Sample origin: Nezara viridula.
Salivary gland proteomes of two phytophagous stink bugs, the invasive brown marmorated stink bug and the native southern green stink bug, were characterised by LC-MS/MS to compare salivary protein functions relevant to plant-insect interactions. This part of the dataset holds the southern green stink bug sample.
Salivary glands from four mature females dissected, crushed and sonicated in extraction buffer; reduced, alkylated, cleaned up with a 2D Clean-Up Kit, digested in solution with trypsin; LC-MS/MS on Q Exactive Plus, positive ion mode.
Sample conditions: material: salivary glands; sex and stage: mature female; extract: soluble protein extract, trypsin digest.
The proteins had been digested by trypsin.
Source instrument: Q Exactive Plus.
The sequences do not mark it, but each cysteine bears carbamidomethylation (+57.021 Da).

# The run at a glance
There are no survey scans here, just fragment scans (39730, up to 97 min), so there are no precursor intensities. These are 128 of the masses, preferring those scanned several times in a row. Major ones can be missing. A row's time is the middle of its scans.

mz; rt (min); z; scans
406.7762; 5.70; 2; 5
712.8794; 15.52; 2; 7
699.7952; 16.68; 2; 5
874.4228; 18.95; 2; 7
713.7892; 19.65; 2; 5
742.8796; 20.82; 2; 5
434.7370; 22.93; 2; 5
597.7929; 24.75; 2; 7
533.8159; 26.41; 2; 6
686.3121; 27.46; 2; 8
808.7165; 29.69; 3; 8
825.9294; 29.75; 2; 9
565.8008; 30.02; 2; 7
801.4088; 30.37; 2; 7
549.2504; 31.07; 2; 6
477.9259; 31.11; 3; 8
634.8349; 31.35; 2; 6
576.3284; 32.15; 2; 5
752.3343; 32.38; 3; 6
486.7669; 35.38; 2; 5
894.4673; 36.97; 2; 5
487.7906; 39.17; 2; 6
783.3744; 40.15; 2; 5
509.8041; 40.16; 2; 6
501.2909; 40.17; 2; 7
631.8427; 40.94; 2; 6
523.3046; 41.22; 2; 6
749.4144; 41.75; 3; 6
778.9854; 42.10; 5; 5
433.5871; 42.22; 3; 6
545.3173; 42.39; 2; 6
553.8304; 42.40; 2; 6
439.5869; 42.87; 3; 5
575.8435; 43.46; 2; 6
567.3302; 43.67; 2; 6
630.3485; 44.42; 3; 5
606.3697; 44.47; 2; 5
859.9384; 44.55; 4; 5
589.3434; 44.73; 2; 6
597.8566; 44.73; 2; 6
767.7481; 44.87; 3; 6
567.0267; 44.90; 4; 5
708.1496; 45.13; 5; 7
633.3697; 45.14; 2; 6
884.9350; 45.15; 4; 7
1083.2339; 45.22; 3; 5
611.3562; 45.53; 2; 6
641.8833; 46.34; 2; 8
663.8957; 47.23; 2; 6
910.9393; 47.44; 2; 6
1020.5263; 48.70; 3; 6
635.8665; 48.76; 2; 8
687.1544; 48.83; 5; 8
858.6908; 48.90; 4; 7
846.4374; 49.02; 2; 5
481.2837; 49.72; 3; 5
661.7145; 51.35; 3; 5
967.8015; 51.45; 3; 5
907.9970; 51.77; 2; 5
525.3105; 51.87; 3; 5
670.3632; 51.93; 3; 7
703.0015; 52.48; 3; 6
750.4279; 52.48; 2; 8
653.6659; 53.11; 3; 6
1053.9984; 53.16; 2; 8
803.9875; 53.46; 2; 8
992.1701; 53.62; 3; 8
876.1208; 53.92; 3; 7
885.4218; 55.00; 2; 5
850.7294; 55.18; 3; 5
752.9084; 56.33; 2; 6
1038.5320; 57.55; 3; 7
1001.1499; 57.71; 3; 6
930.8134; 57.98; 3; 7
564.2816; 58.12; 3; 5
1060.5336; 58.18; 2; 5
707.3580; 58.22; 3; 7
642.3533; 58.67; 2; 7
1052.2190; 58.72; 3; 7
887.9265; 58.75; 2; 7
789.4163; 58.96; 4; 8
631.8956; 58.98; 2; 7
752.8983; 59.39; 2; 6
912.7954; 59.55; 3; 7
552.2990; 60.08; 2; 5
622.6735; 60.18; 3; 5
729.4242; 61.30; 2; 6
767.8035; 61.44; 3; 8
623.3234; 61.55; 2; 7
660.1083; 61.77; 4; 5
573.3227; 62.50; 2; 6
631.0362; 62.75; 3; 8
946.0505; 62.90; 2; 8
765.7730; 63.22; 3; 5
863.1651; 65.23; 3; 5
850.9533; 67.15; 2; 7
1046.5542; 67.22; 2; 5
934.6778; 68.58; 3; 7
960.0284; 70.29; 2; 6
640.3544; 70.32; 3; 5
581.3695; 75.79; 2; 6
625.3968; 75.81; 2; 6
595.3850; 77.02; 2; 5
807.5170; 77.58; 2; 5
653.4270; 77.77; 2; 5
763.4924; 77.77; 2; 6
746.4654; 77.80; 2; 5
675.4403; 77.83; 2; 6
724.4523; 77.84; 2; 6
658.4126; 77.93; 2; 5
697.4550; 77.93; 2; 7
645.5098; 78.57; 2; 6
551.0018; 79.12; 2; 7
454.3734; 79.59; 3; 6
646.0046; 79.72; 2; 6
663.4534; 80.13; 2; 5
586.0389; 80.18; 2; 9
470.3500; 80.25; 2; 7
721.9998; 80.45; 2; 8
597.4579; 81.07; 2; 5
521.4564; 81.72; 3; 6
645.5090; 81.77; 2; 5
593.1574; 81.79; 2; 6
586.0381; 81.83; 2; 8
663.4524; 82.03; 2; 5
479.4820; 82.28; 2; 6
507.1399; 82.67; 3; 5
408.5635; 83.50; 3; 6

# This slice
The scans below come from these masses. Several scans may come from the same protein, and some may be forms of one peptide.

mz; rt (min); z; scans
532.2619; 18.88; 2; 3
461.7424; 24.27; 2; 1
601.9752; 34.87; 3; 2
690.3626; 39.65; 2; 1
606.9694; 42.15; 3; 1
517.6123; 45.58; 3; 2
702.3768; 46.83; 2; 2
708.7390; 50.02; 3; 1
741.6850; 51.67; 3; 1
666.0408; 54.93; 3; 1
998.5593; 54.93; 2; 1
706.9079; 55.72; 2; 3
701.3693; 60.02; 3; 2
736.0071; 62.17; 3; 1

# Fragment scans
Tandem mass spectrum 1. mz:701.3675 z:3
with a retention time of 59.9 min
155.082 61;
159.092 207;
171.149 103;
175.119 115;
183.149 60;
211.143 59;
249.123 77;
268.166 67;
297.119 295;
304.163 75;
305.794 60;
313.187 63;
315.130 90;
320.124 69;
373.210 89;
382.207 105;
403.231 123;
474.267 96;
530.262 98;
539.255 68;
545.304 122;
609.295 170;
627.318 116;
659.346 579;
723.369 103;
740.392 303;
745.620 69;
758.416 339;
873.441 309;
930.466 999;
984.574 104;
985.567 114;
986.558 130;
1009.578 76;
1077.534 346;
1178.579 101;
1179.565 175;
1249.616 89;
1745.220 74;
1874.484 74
Proposed peptide: EANIQALIATFGDVNAAVER
Confidence: confident
Alternatives: none in contention
From: Ubiquilin-like protein (NEZAVI_LOCUS15562, A0A9P0HUB6)
Assignments: 175.119 -> y1 | 249.123 -> TF internal | 297.119 -> b3-H2O | 304.163 -> y2 | 313.187 -> IQA internal | 315.130 -> b3 | 320.124 -> FGD internal | 403.231 -> y3 | 474.267 -> y4 | 530.262 -> y10-H2O 2+ | 545.304 -> y5 | 609.295 -> b6-H2O | 659.346 -> y6 | 723.369 -> b7-NH3 | 740.392 -> b7 | 758.416 -> y7 | 873.441 -> y8 | 930.466 -> y9 | 1077.534 -> y10 | 1178.579 -> y11 | 1249.616 -> y12

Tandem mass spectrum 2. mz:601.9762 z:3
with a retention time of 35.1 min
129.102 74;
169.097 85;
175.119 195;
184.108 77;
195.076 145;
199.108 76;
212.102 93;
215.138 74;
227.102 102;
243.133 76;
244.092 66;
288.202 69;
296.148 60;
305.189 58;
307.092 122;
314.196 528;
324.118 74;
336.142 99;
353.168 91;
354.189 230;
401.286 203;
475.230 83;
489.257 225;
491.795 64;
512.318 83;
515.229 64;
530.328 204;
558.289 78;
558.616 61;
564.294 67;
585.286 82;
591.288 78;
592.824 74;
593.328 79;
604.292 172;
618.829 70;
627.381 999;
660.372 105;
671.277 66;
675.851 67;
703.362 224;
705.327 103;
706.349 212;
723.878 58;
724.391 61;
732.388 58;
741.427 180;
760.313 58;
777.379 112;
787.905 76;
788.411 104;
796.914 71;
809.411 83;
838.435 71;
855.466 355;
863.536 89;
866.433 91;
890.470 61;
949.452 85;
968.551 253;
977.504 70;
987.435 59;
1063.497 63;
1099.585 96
Proposed peptide: NPEINHMLNNPELLR
Confidence: confident
Alternatives: none in contention
From: Ubiquilin-like protein (NEZAVI_LOCUS15562, A0A9P0HUB6)
Assignments: 175.119 -> y1 | 184.108 -> a2 | 195.076 -> b2-NH3 | 199.108 -> PE-CO internal | 212.102 -> b2 | 215.138 -> EI-CO internal | 227.102 -> PE internal | 243.133 -> EI internal | 288.202 -> y2 | 305.189 -> y5-H2O 2+ | 314.196 -> y5 2+ | 324.118 -> b3-NH3 | 353.168 -> b6 2+ | 401.286 -> y3 | 475.230 -> b8 2+ | 512.318 -> y4-H2O | 530.328 -> y4 | 591.288 -> PEINH internal | 618.829 -> y10 2+ | 627.381 -> y5 | 675.851 -> y11 2+ | 705.327 -> b6 | 723.878 -> y12-NH3 2+ | 724.391 -> y6-NH3 | 732.388 -> y12 2+ | 741.427 -> y6 | 787.905 -> y13-H2O 2+ | 788.411 -> y13-H2O 2+ isotope | 796.914 -> y13 2+ | 838.435 -> y7-NH3 | 855.466 -> y7 | 949.452 -> b8 | 968.551 -> y8 | 1063.497 -> b9 | 1099.585 -> y9

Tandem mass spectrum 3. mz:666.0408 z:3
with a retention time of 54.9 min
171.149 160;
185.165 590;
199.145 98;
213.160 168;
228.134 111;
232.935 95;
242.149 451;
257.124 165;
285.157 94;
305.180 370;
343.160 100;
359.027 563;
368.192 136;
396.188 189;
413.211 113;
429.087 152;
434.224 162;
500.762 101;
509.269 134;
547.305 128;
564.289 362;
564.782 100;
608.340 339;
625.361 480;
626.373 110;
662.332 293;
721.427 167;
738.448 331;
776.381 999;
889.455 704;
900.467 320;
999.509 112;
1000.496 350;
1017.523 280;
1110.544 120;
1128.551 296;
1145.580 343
Proposed peptide: VLQGNILLQQLNDLESAK
Confidence: confident
Alternatives: none in contention
From: 26S proteasome non-ATPase regulatory subunit 13 (NEZAVI_LOCUS14712, A0A9P0MYA0)
Assignments: 185.165 -> a2 | 213.160 -> b2 | 228.134 -> NI internal | 242.149 -> LQ internal | 257.124 -> QQ internal | 285.157 -> GNI internal | 305.180 -> y3 | 343.160 -> LND internal | 413.211 -> LQGN internal | 434.224 -> y4 | 509.269 -> y9 2+ | 547.305 -> y5 | 564.289 -> y10-H2O 2+ | 564.782 -> y10-NH3 2+ | 608.340 -> b6-NH3 | 625.361 -> b6 | 662.332 -> y6 | 721.427 -> b7-NH3 | 738.448 -> b7 | 776.381 -> y7 | 889.455 -> y8 | 999.509 -> y9-H2O | 1000.496 -> y9-NH3 | 1017.523 -> y9 | 1128.551 -> y10-NH3 | 1145.580 -> y10

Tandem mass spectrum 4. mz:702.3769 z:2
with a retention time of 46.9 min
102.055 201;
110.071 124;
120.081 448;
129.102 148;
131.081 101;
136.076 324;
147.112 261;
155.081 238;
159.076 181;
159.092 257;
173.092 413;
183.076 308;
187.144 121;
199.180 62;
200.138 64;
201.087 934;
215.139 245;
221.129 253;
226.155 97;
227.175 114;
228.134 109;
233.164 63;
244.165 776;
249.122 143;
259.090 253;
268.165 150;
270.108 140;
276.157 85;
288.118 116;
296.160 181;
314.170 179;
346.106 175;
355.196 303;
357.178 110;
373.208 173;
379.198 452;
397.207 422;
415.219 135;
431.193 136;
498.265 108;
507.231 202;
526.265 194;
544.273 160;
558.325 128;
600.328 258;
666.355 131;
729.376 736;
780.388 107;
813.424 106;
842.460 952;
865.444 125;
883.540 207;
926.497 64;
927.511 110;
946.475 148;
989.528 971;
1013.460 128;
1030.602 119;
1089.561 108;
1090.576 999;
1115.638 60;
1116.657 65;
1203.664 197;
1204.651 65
Proposed peptide: EALTFLENIEPK
Confidence: confident
Alternatives: none in contention
From: 26S proteasome non-ATPase regulatory subunit 13 (NEZAVI_LOCUS14712, A0A9P0MYA0)
Assignments: 102.055 -> a1 | 120.081 -> imm F | 129.102 -> y1-H2O | 147.112 -> y1 | 173.092 -> a2 | 183.076 -> b2-H2O | 187.144 -> LT-CO internal | 200.138 -> NI-CO internal | 201.087 -> b2 | 215.139 -> LT internal | 221.129 -> TF-CO internal | 226.155 -> y2-H2O | 228.134 -> NI internal | 244.165 -> y2 | 249.122 -> TF internal | 296.160 -> b3-H2O | 314.170 -> b3 | 355.196 -> y3-H2O | 357.178 -> LEN internal | 373.208 -> y3 | 397.207 -> b4-H2O | 415.219 -> b4 | 544.273 -> b5-H2O | 600.328 -> y5 | 729.376 -> y6 | 842.460 -> y7 | 989.528 -> y8 | 1090.576 -> y9 | 1203.664 -> y10

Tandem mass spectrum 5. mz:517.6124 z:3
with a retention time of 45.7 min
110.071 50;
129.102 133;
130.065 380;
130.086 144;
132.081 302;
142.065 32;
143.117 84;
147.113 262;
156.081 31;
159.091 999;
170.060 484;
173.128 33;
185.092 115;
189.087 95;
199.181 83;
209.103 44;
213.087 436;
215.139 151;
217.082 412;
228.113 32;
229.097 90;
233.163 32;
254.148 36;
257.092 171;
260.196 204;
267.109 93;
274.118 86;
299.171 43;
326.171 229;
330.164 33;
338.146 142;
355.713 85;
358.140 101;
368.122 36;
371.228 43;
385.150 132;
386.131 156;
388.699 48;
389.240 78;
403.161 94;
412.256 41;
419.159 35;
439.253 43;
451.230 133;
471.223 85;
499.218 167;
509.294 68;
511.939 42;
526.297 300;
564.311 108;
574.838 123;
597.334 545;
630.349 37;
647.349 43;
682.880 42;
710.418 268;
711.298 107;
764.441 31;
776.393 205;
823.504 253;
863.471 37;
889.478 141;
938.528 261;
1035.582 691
Proposed peptide: WSEIPDLLAHEIK
Confidence: confident
Alternatives: none in contention
From: 26S proteasome non-ATPase regulatory subunit 13 (NEZAVI_LOCUS14712, A0A9P0MYA0)
Assignments: 110.071 -> imm H | 129.102 -> y1-H2O | 130.086 -> y1-NH3 | 147.113 -> y1 | 159.091 -> imm W | 185.092 -> PD-CO internal | 189.087 -> SE-CO internal | 209.103 -> AH internal | 213.087 -> PD internal | 217.082 -> SE internal | 260.196 -> y2 | 267.109 -> HE internal | 274.118 -> b2 | 299.171 -> y5 2+ | 326.171 -> IPD internal | 330.164 -> SEI internal | 338.146 -> AHE internal | 355.713 -> y6 2+ | 371.228 -> y3-H2O | 385.150 -> b3-H2O | 389.240 -> y3 | 403.161 -> b3 | 412.256 -> y7 2+ | 439.253 -> IPDL internal | 451.230 -> LAHE internal | 509.294 -> y9-H2O 2+ | 511.939 -> parent-NH3 3+ | 526.297 -> y4 | 574.838 -> y10 2+ | 597.334 -> y5 | 630.349 -> y11-H2O 2+ | 647.349 -> PDLLAH internal | 682.880 -> y12 2+ | 710.418 -> y6 | 823.504 -> y7 | 938.528 -> y8 | 1035.582 -> y9

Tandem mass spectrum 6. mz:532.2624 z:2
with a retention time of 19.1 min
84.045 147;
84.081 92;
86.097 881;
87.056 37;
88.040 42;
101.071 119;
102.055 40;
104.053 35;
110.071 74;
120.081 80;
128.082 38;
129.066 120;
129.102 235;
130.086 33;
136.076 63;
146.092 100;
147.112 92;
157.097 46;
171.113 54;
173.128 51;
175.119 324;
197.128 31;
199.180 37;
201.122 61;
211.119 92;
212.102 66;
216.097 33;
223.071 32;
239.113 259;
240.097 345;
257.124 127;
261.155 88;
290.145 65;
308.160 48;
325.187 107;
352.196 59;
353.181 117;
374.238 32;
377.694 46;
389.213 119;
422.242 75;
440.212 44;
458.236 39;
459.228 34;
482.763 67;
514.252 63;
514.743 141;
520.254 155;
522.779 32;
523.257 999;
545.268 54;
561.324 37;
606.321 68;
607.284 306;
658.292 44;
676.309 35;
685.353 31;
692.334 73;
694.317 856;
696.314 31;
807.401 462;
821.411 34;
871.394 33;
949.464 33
Proposed peptide: QQISSMVDR
Confidence: confident
Alternatives: none in contention
From: 26S proteasome non-ATPase regulatory subunit 13 (NEZAVI_LOCUS14712, A0A9P0MYA0)
Assignments: 84.045 -> imm Q-NH3 | 86.097 -> imm L/I | 88.040 -> imm D | 101.071 -> a1 | 104.053 -> imm M | 173.128 -> IS-CO internal | 175.119 -> y1 | 201.122 -> IS internal | 239.113 -> b2-H2O | 240.097 -> b2-NH3 | 257.124 -> b2 | 290.145 -> y2 | 352.196 -> b3-H2O | 353.181 -> b3-NH3 | 389.213 -> y3 | 440.212 -> b4-NH3 | 459.228 -> y8-H2O 2+ | 520.254 -> y4 | 523.257 -> parent-H2O 2+ | 607.284 -> y5 | 676.309 -> y6-H2O | 694.317 -> y6 | 807.401 -> y7 | 871.394 -> b8-H2O

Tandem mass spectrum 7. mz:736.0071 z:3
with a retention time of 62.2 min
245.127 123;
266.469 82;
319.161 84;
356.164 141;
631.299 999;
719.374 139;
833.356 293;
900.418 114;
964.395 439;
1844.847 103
Proposed peptide: [Gln->pyro-Glu]-QIMSNPFVQTLMSDPNNMR
Confidence: fairly confident
Alternatives: none in contention
From: Ubiquilin-like protein (NEZAVI_LOCUS15562, A0A9P0HUB6)
Assignments: 245.127 -> PF internal | 356.164 -> b3 | 631.299 -> y5 | 833.356 -> y7 | 900.418 -> b8 | 964.395 -> y8

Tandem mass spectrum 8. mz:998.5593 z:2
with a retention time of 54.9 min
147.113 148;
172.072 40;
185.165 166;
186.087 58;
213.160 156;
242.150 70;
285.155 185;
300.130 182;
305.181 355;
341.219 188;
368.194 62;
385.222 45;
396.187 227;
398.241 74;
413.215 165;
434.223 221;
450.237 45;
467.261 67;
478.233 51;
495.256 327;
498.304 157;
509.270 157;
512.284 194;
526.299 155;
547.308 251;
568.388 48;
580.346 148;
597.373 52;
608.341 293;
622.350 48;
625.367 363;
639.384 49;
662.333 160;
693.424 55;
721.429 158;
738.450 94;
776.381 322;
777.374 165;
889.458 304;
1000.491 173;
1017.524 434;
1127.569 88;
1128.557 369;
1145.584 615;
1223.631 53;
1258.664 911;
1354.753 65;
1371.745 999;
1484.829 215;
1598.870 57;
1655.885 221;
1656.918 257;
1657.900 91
The same neutral mass as scan 3, in a different charge state and at about the same time. Recurring here: scan 3's y4, y5, y6, y7, y8, y9, y9 2+ and y10.
Proposed peptide: VLQGNILLQQLNDLESAK
Confidence: confident
Alternatives: none in contention
From: 26S proteasome non-ATPase regulatory subunit 13 (NEZAVI_LOCUS14712, A0A9P0MYA0)
Assignments: 147.113 -> y1 | 172.072 -> GN internal | 185.165 -> a2 | 186.087 -> QG internal | 213.160 -> b2 | 242.150 -> LQ internal | 285.155 -> GNI internal | 300.130 -> QGN internal | 305.181 -> y3 | 341.219 -> b3 | 398.241 -> b4 | 413.215 -> LQGN internal | 434.223 -> y4 | 495.256 -> b5-NH3 | 509.270 -> y9 2+ | 512.284 -> b5 | 547.308 -> y5 | 597.373 -> a6 | 608.341 -> b6-NH3 | 625.367 -> b6 | 662.333 -> y6 | 721.429 -> b7-NH3 | 738.450 -> b7 | 776.381 -> y7 | 889.458 -> y8 | 1000.491 -> y9-NH3 | 1017.524 -> y9 | 1127.569 -> y10-H2O | 1128.557 -> y10-NH3 | 1145.584 -> y10 | 1258.664 -> y11 | 1371.745 -> y12 | 1484.829 -> y13 | 1598.870 -> y14 | 1655.885 -> y15

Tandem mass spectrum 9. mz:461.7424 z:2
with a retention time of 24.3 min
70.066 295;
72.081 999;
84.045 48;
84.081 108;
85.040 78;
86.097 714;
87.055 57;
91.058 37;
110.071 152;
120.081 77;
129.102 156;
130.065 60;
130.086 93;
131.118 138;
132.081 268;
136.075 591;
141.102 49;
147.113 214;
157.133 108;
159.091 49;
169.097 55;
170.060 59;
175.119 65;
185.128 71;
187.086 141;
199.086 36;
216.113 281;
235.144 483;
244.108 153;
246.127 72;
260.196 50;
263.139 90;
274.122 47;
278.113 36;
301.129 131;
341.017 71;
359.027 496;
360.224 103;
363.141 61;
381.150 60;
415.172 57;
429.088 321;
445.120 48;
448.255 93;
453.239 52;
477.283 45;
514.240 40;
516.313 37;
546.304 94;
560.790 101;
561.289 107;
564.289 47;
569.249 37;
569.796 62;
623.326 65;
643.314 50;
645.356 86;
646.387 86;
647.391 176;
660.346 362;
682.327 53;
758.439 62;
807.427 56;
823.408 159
Proposed peptide: VYNWNVK
Confidence: confident
Alternatives: none in contention
From: Prefoldin subunit 3 (NEZAVI_LOCUS10911, A0A9P0HGE4)
Assignments: 72.081 -> imm V | 84.081 -> imm K-NH3 | 87.055 -> imm N | 129.102 -> y1-H2O | 130.086 -> y1-NH3 | 136.075 -> imm Y | 147.113 -> y1 | 159.091 -> imm W | 235.144 -> a2 | 263.139 -> b2 | 360.224 -> y3 | 415.172 -> NWN internal | 514.240 -> NWNV internal | 546.304 -> y4 | 643.314 -> y5-NH3 | 660.346 -> y5 | 823.408 -> y6

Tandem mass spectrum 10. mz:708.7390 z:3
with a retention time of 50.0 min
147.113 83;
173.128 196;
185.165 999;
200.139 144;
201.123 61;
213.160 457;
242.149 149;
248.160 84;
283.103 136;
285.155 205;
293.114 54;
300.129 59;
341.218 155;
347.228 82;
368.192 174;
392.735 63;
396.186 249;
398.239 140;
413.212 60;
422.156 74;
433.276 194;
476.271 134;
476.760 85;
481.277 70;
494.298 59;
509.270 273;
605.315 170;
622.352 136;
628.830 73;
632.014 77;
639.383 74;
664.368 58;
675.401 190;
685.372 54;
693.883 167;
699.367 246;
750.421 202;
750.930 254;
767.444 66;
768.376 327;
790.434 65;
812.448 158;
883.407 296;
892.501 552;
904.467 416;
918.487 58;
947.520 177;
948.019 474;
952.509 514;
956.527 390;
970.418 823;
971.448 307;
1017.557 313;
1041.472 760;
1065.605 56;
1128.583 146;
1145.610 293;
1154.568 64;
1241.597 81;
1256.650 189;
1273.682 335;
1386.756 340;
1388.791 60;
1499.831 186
Relative to scan 8, the neutral mass is about 128.09 Da heavier. The peaks in common include that scan's b2, b3, b4 and y1. Moved by the same mass: scan 8's y3 to 433.276 (y4 here), y5 to 675.401 (y6 here), y6 to 790.434 (y7 here), y7 to 904.467 (y8 here), y8 to 1017.557 (y9 here).
Proposed peptide: VLQGNILLQQLNDLESAKK
Confidence: confident
Alternatives: none in contention
From: 26S proteasome non-ATPase regulatory subunit 13 (NEZAVI_LOCUS14712, A0A9P0MYA0)
Assignments: 147.113 -> y1 | 185.165 -> a2 | 213.160 -> b2 | 242.149 -> LQ internal | 285.155 -> GNI internal | 300.129 -> QGN internal | 341.218 -> b3 | 398.239 -> b4 | 413.212 -> LQGN internal | 433.276 -> y4 | 628.830 -> y11-NH3 2+ | 675.401 -> y6 | 685.372 -> y12-NH3 2+ | 693.883 -> y12 2+ | 750.421 -> y13 2+ | 790.434 -> y7 | 892.501 -> y16 2+ | 904.467 -> y8 | 947.520 -> y17-H2O 2+ | 948.019 -> y17-NH3 2+ | 956.527 -> y17 2+ | 1017.557 -> y9 | 1128.583 -> y10-NH3 | 1145.610 -> y10 | 1256.650 -> y11-NH3 | 1273.682 -> y11 | 1386.756 -> y12 | 1499.831 -> y13
Further peaks fit a co-eluting peptide: AKLEQELASIASDYEEVTK (3+, m/z 708.70): 200.139 -> b2 | 248.160 -> y2 | 347.228 -> y3 | 476.271 -> y4 | 605.315 -> y5 | 699.367 -> b6 | 768.376 -> y6 | 812.448 -> b7 | 883.407 -> y7 | 1041.472 -> y9

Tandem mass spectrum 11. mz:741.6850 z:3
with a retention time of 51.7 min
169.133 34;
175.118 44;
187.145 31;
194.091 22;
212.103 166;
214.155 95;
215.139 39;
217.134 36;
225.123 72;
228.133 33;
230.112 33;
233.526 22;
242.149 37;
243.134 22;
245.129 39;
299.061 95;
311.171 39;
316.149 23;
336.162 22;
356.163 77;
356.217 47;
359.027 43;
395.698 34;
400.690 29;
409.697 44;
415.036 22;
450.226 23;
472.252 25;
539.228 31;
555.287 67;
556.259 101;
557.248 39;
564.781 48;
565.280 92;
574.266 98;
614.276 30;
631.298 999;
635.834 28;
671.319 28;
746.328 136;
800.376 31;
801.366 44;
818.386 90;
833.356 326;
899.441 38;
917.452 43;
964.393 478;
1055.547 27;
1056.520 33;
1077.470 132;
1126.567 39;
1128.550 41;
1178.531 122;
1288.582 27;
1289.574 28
Against scan 7, this peptide measures about 17.03 Da heavier. Recurring here: scan 7's y5, y7 and y8. Shifted by that mass: that scan's b8 to 917.452.
Proposed peptide: QIMSNPFVQTLMSDPNNMR
Confidence: confident
Alternatives: none in contention
From: Ubiquilin-like protein (NEZAVI_LOCUS15562, A0A9P0HUB6)
Assignments: 175.118 -> y1 | 187.145 -> TL-CO internal | 212.103 -> NP internal | 214.155 -> a2 | 215.139 -> TL internal | 217.134 -> PF-CO internal | 225.123 -> b2-NH3 | 228.133 -> VQ internal | 230.112 -> QT internal | 242.149 -> b2 | 245.129 -> PF internal | 316.149 -> y5 2+ | 356.163 -> b3-NH3 | 472.252 -> PFVQ internal | 556.259 -> b5-H2O | 574.266 -> b5 | 614.276 -> y5-NH3 | 631.298 -> y5 | 671.319 -> b6 | 746.328 -> y6 | 800.376 -> b7-H2O | 801.366 -> b7-NH3 | 818.386 -> b7 | 833.356 -> y7 | 899.441 -> b8-H2O | 917.452 -> b8 | 964.393 -> y8 | 1077.470 -> y9 | 1128.550 -> b10-H2O | 1178.531 -> y10 | 1288.582 -> y11-H2O | 1289.574 -> y11-NH3

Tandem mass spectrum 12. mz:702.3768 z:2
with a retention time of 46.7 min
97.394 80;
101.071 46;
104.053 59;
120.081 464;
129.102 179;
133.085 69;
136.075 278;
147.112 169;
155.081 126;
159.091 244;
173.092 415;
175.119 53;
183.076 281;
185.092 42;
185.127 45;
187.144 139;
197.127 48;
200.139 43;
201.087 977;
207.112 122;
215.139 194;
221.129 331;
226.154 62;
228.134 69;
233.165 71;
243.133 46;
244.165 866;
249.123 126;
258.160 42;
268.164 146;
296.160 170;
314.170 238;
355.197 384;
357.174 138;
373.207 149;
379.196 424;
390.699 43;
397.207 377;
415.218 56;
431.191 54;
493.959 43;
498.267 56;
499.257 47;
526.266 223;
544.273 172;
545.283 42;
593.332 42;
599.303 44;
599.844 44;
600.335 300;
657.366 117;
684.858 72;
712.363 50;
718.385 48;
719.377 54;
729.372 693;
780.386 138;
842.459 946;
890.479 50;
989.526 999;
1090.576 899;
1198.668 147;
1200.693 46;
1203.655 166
Same precursor as scan 4 and at about the same time. Shared peaks include scan 4's y2, y3, y5, y6, y7, y8, y9 and y10.
Proposed peptide: EALTFLENIEPK
Confidence: confident
Alternatives: none in contention
From: 26S proteasome non-ATPase regulatory subunit 13 (NEZAVI_LOCUS14712, A0A9P0MYA0)
Assignments: 120.081 -> imm F | 129.102 -> y1-H2O | 147.112 -> y1 | 173.092 -> a2 | 183.076 -> b2-H2O | 185.127 -> AL internal | 187.144 -> LT-CO internal | 197.127 -> LT-H2O internal | 200.139 -> NI-CO internal | 201.087 -> b2 | 215.139 -> LT internal | 221.129 -> TF-CO internal | 226.154 -> y2-H2O | 228.134 -> NI internal | 243.133 -> LE internal | 244.165 -> y2 | 249.123 -> TF internal | 296.160 -> b3-H2O | 314.170 -> b3 | 355.197 -> y3-H2O | 357.174 -> LEN internal | 373.207 -> y3 | 397.207 -> b4-H2O | 415.218 -> b4 | 544.273 -> b5-H2O | 593.332 -> y10-H2O 2+ | 600.335 -> y5 | 729.372 -> y6 | 842.459 -> y7 | 989.526 -> y8 | 1090.576 -> y9 | 1203.655 -> y10

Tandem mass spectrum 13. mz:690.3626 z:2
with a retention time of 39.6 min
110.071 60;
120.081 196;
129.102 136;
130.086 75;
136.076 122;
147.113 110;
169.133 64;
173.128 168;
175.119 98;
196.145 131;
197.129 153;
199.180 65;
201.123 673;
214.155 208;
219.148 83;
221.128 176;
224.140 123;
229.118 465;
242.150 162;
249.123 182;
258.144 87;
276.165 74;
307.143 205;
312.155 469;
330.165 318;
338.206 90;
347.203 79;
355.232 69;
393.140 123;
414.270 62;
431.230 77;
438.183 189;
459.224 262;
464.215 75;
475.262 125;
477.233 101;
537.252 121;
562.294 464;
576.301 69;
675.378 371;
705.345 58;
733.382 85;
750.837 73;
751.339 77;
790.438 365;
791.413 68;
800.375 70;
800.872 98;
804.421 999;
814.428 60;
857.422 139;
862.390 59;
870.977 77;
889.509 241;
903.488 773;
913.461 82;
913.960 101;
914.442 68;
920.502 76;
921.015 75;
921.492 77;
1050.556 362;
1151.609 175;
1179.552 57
Proposed peptide: DLTFVEISQATR
Confidence: confident
Alternatives: none in contention
From: 26S proteasome non-ATPase regulatory subunit 13 (NEZAVI_LOCUS14712, A0A9P0MYA0)
Assignments: 120.081 -> imm F | 175.119 -> y1 | 201.123 -> a2 | 221.128 -> TF-CO internal | 229.118 -> b2 | 249.123 -> TF internal | 276.165 -> y2 | 312.155 -> b3-H2O | 330.165 -> b3 | 347.203 -> y3 | 459.224 -> b4-H2O | 475.262 -> y4 | 477.233 -> b4 | 562.294 -> y5 | 576.301 -> b5 | 675.378 -> y6 | 705.345 -> b6 | 804.421 -> y7 | 903.488 -> y8 | 1050.556 -> y9 | 1151.609 -> y10

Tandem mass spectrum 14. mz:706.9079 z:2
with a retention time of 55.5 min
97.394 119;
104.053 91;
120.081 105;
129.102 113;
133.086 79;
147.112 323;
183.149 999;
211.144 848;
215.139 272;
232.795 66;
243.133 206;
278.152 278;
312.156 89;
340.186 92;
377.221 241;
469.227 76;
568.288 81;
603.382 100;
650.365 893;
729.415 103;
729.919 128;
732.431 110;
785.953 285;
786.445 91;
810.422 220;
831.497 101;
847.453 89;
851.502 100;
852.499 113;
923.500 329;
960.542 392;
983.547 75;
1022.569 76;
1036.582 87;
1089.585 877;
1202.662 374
Proposed peptide: LPIEEVELLVMK
Confidence: confident
Alternatives: none in contention
From: 26S proteasome non-ATPase regulatory subunit 13 (NEZAVI_LOCUS14712, A0A9P0MYA0)
Assignments: 104.053 -> imm M | 129.102 -> y1-H2O | 147.112 -> y1 | 183.149 -> a2 | 211.144 -> b2 | 215.139 -> IE-CO internal | 243.133 -> IE internal | 278.152 -> y2 | 340.186 -> PIE internal | 377.221 -> y3 | 469.227 -> PIEE internal | 603.382 -> y5 | 650.365 -> y11 2+ | 732.431 -> y6 | 810.422 -> b7 | 831.497 -> y7 | 923.500 -> b8 | 960.542 -> y8 | 1036.582 -> b9 | 1089.585 -> y9 | 1202.662 -> y10

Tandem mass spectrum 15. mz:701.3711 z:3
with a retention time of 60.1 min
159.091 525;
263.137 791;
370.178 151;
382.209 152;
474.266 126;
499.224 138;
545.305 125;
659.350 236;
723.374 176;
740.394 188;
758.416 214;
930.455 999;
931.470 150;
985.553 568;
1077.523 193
The same precursor as scan 1 and at about the same time. The peaks in common include scan 1's b7, y4, y5, y6, y7, y9 and y10.
Proposed peptide: EANIQALIATFGDVNAAVER
Confidence: fairly confident
Alternatives: none in contention
From: Ubiquilin-like protein (NEZAVI_LOCUS15562, A0A9P0HUB6)
Assignments: 474.266 -> y4 | 545.305 -> y5 | 659.350 -> y6 | 723.374 -> b7-NH3 | 740.394 -> b7 | 758.416 -> y7 | 930.455 -> y9 | 1077.523 -> y10

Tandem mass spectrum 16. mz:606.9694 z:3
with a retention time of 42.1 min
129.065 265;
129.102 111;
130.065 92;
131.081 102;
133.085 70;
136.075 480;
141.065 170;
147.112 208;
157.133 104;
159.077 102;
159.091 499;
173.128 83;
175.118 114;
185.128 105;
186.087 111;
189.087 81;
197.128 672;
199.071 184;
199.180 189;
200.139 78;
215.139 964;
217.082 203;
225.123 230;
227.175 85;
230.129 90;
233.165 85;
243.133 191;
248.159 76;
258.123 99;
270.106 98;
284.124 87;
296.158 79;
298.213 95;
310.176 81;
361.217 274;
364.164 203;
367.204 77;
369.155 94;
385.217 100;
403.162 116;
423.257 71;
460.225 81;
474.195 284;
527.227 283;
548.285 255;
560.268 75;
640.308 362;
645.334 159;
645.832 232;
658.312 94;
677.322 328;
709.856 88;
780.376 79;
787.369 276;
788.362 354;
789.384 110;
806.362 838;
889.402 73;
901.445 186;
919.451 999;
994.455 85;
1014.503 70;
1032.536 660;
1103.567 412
Proposed peptide: EIASEWALLEEYHTK
Confidence: confident
Alternatives: none in contention
From: 26S proteasome non-ATPase regulatory subunit 13 (NEZAVI_LOCUS14712, A0A9P0MYA0)
Assignments: 129.102 -> y1-H2O | 131.081 -> AS-CO internal | 136.075 -> imm Y | 141.065 -> AS-H2O internal | 147.112 -> y1 | 157.133 -> IA-CO internal | 159.077 -> AS internal | 159.091 -> imm W | 185.128 -> IA internal | 189.087 -> SE-CO internal | 199.071 -> SE-H2O internal | 199.180 -> LL-CO internal | 215.139 -> a2 | 217.082 -> SE internal | 225.123 -> b2-H2O | 227.175 -> LL internal | 230.129 -> WA-CO internal | 243.133 -> b2 | 248.159 -> y2 | 258.123 -> WA internal | 296.158 -> b3-H2O | 298.213 -> ALL internal | 367.204 -> y3-H2O | 385.217 -> y3 | 403.162 -> SEW internal | 460.225 -> y7 2+ | 474.195 -> ASEW internal | 548.285 -> y4 | 645.334 -> y10 2+ | 645.832 -> y10 2+ isotope | 677.322 -> y5 | 709.856 -> y11 2+ | 780.376 -> y13-NH3 2+ | 787.369 -> b7 | 788.362 -> y6-H2O | 806.362 -> y6 | 901.445 -> y7-H2O | 919.451 -> y7 | 1032.536 -> y8 | 1103.567 -> y9

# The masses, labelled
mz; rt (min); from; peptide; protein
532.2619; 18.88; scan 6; QQISSMVDR; 26S proteasome non-ATPase regulatory subunit 13 (A0A9P0MYA0)
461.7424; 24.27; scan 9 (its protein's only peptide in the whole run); VYNWNVK; Prefoldin subunit 3 (A0A9P0HGE4) (rests on one peptide)
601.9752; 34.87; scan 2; NPEINHMLNNPELLR; Ubiquilin-like protein (A0A9P0HUB6)
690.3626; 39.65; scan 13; DLTFVEISQATR; 26S proteasome non-ATPase regulatory subunit 13 (A0A9P0MYA0)
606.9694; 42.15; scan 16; EIASEWALLEEYHTK; 26S proteasome non-ATPase regulatory subunit 13 (A0A9P0MYA0)
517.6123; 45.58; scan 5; WSEIPDLLAHEIK; 26S proteasome non-ATPase regulatory subunit 13 (A0A9P0MYA0)
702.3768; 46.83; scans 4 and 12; EALTFLENIEPK; 26S proteasome non-ATPase regulatory subunit 13 (A0A9P0MYA0)
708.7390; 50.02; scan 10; VLQGNILLQQLNDLESAKK; 26S proteasome non-ATPase regulatory subunit 13 (A0A9P0MYA0)
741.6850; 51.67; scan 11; QIMSNPFVQTLMSDPNNMR; Ubiquilin-like protein (A0A9P0HUB6)
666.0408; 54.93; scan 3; VLQGNILLQQLNDLESAK; 26S proteasome non-ATPase regulatory subunit 13 (A0A9P0MYA0)
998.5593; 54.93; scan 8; VLQGNILLQQLNDLESAK; 26S proteasome non-ATPase regulatory subunit 13 (A0A9P0MYA0)
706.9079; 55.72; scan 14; LPIEEVELLVMK; 26S proteasome non-ATPase regulatory subunit 13 (A0A9P0MYA0)
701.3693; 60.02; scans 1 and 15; EANIQALIATFGDVNAAVER; Ubiquilin-like protein (A0A9P0HUB6)
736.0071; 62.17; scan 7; [Gln->pyro-Glu]-QIMSNPFVQTLMSDPNNMR; Ubiquilin-like protein (A0A9P0HUB6)

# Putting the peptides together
- Scans 1, 2, 7, 11 and 15: 3 peptides of Ubiquilin-like protein (NEZAVI_LOCUS15562, A0A9P0HUB6). These scans cover residues 148-166, 182-196 and 528-547 of its 558 residues.
- Scans 3, 4, 5, 6, 8, 10, 12, 13, 14 and 16: 8 peptides of 26S proteasome non-ATPase regulatory subunit 13 (NEZAVI_LOCUS14712, A0A9P0MYA0). These scans cover residues 22-36, 97-108, 121-139, 261-273, 296-319 and 350-358 of its 383 residues.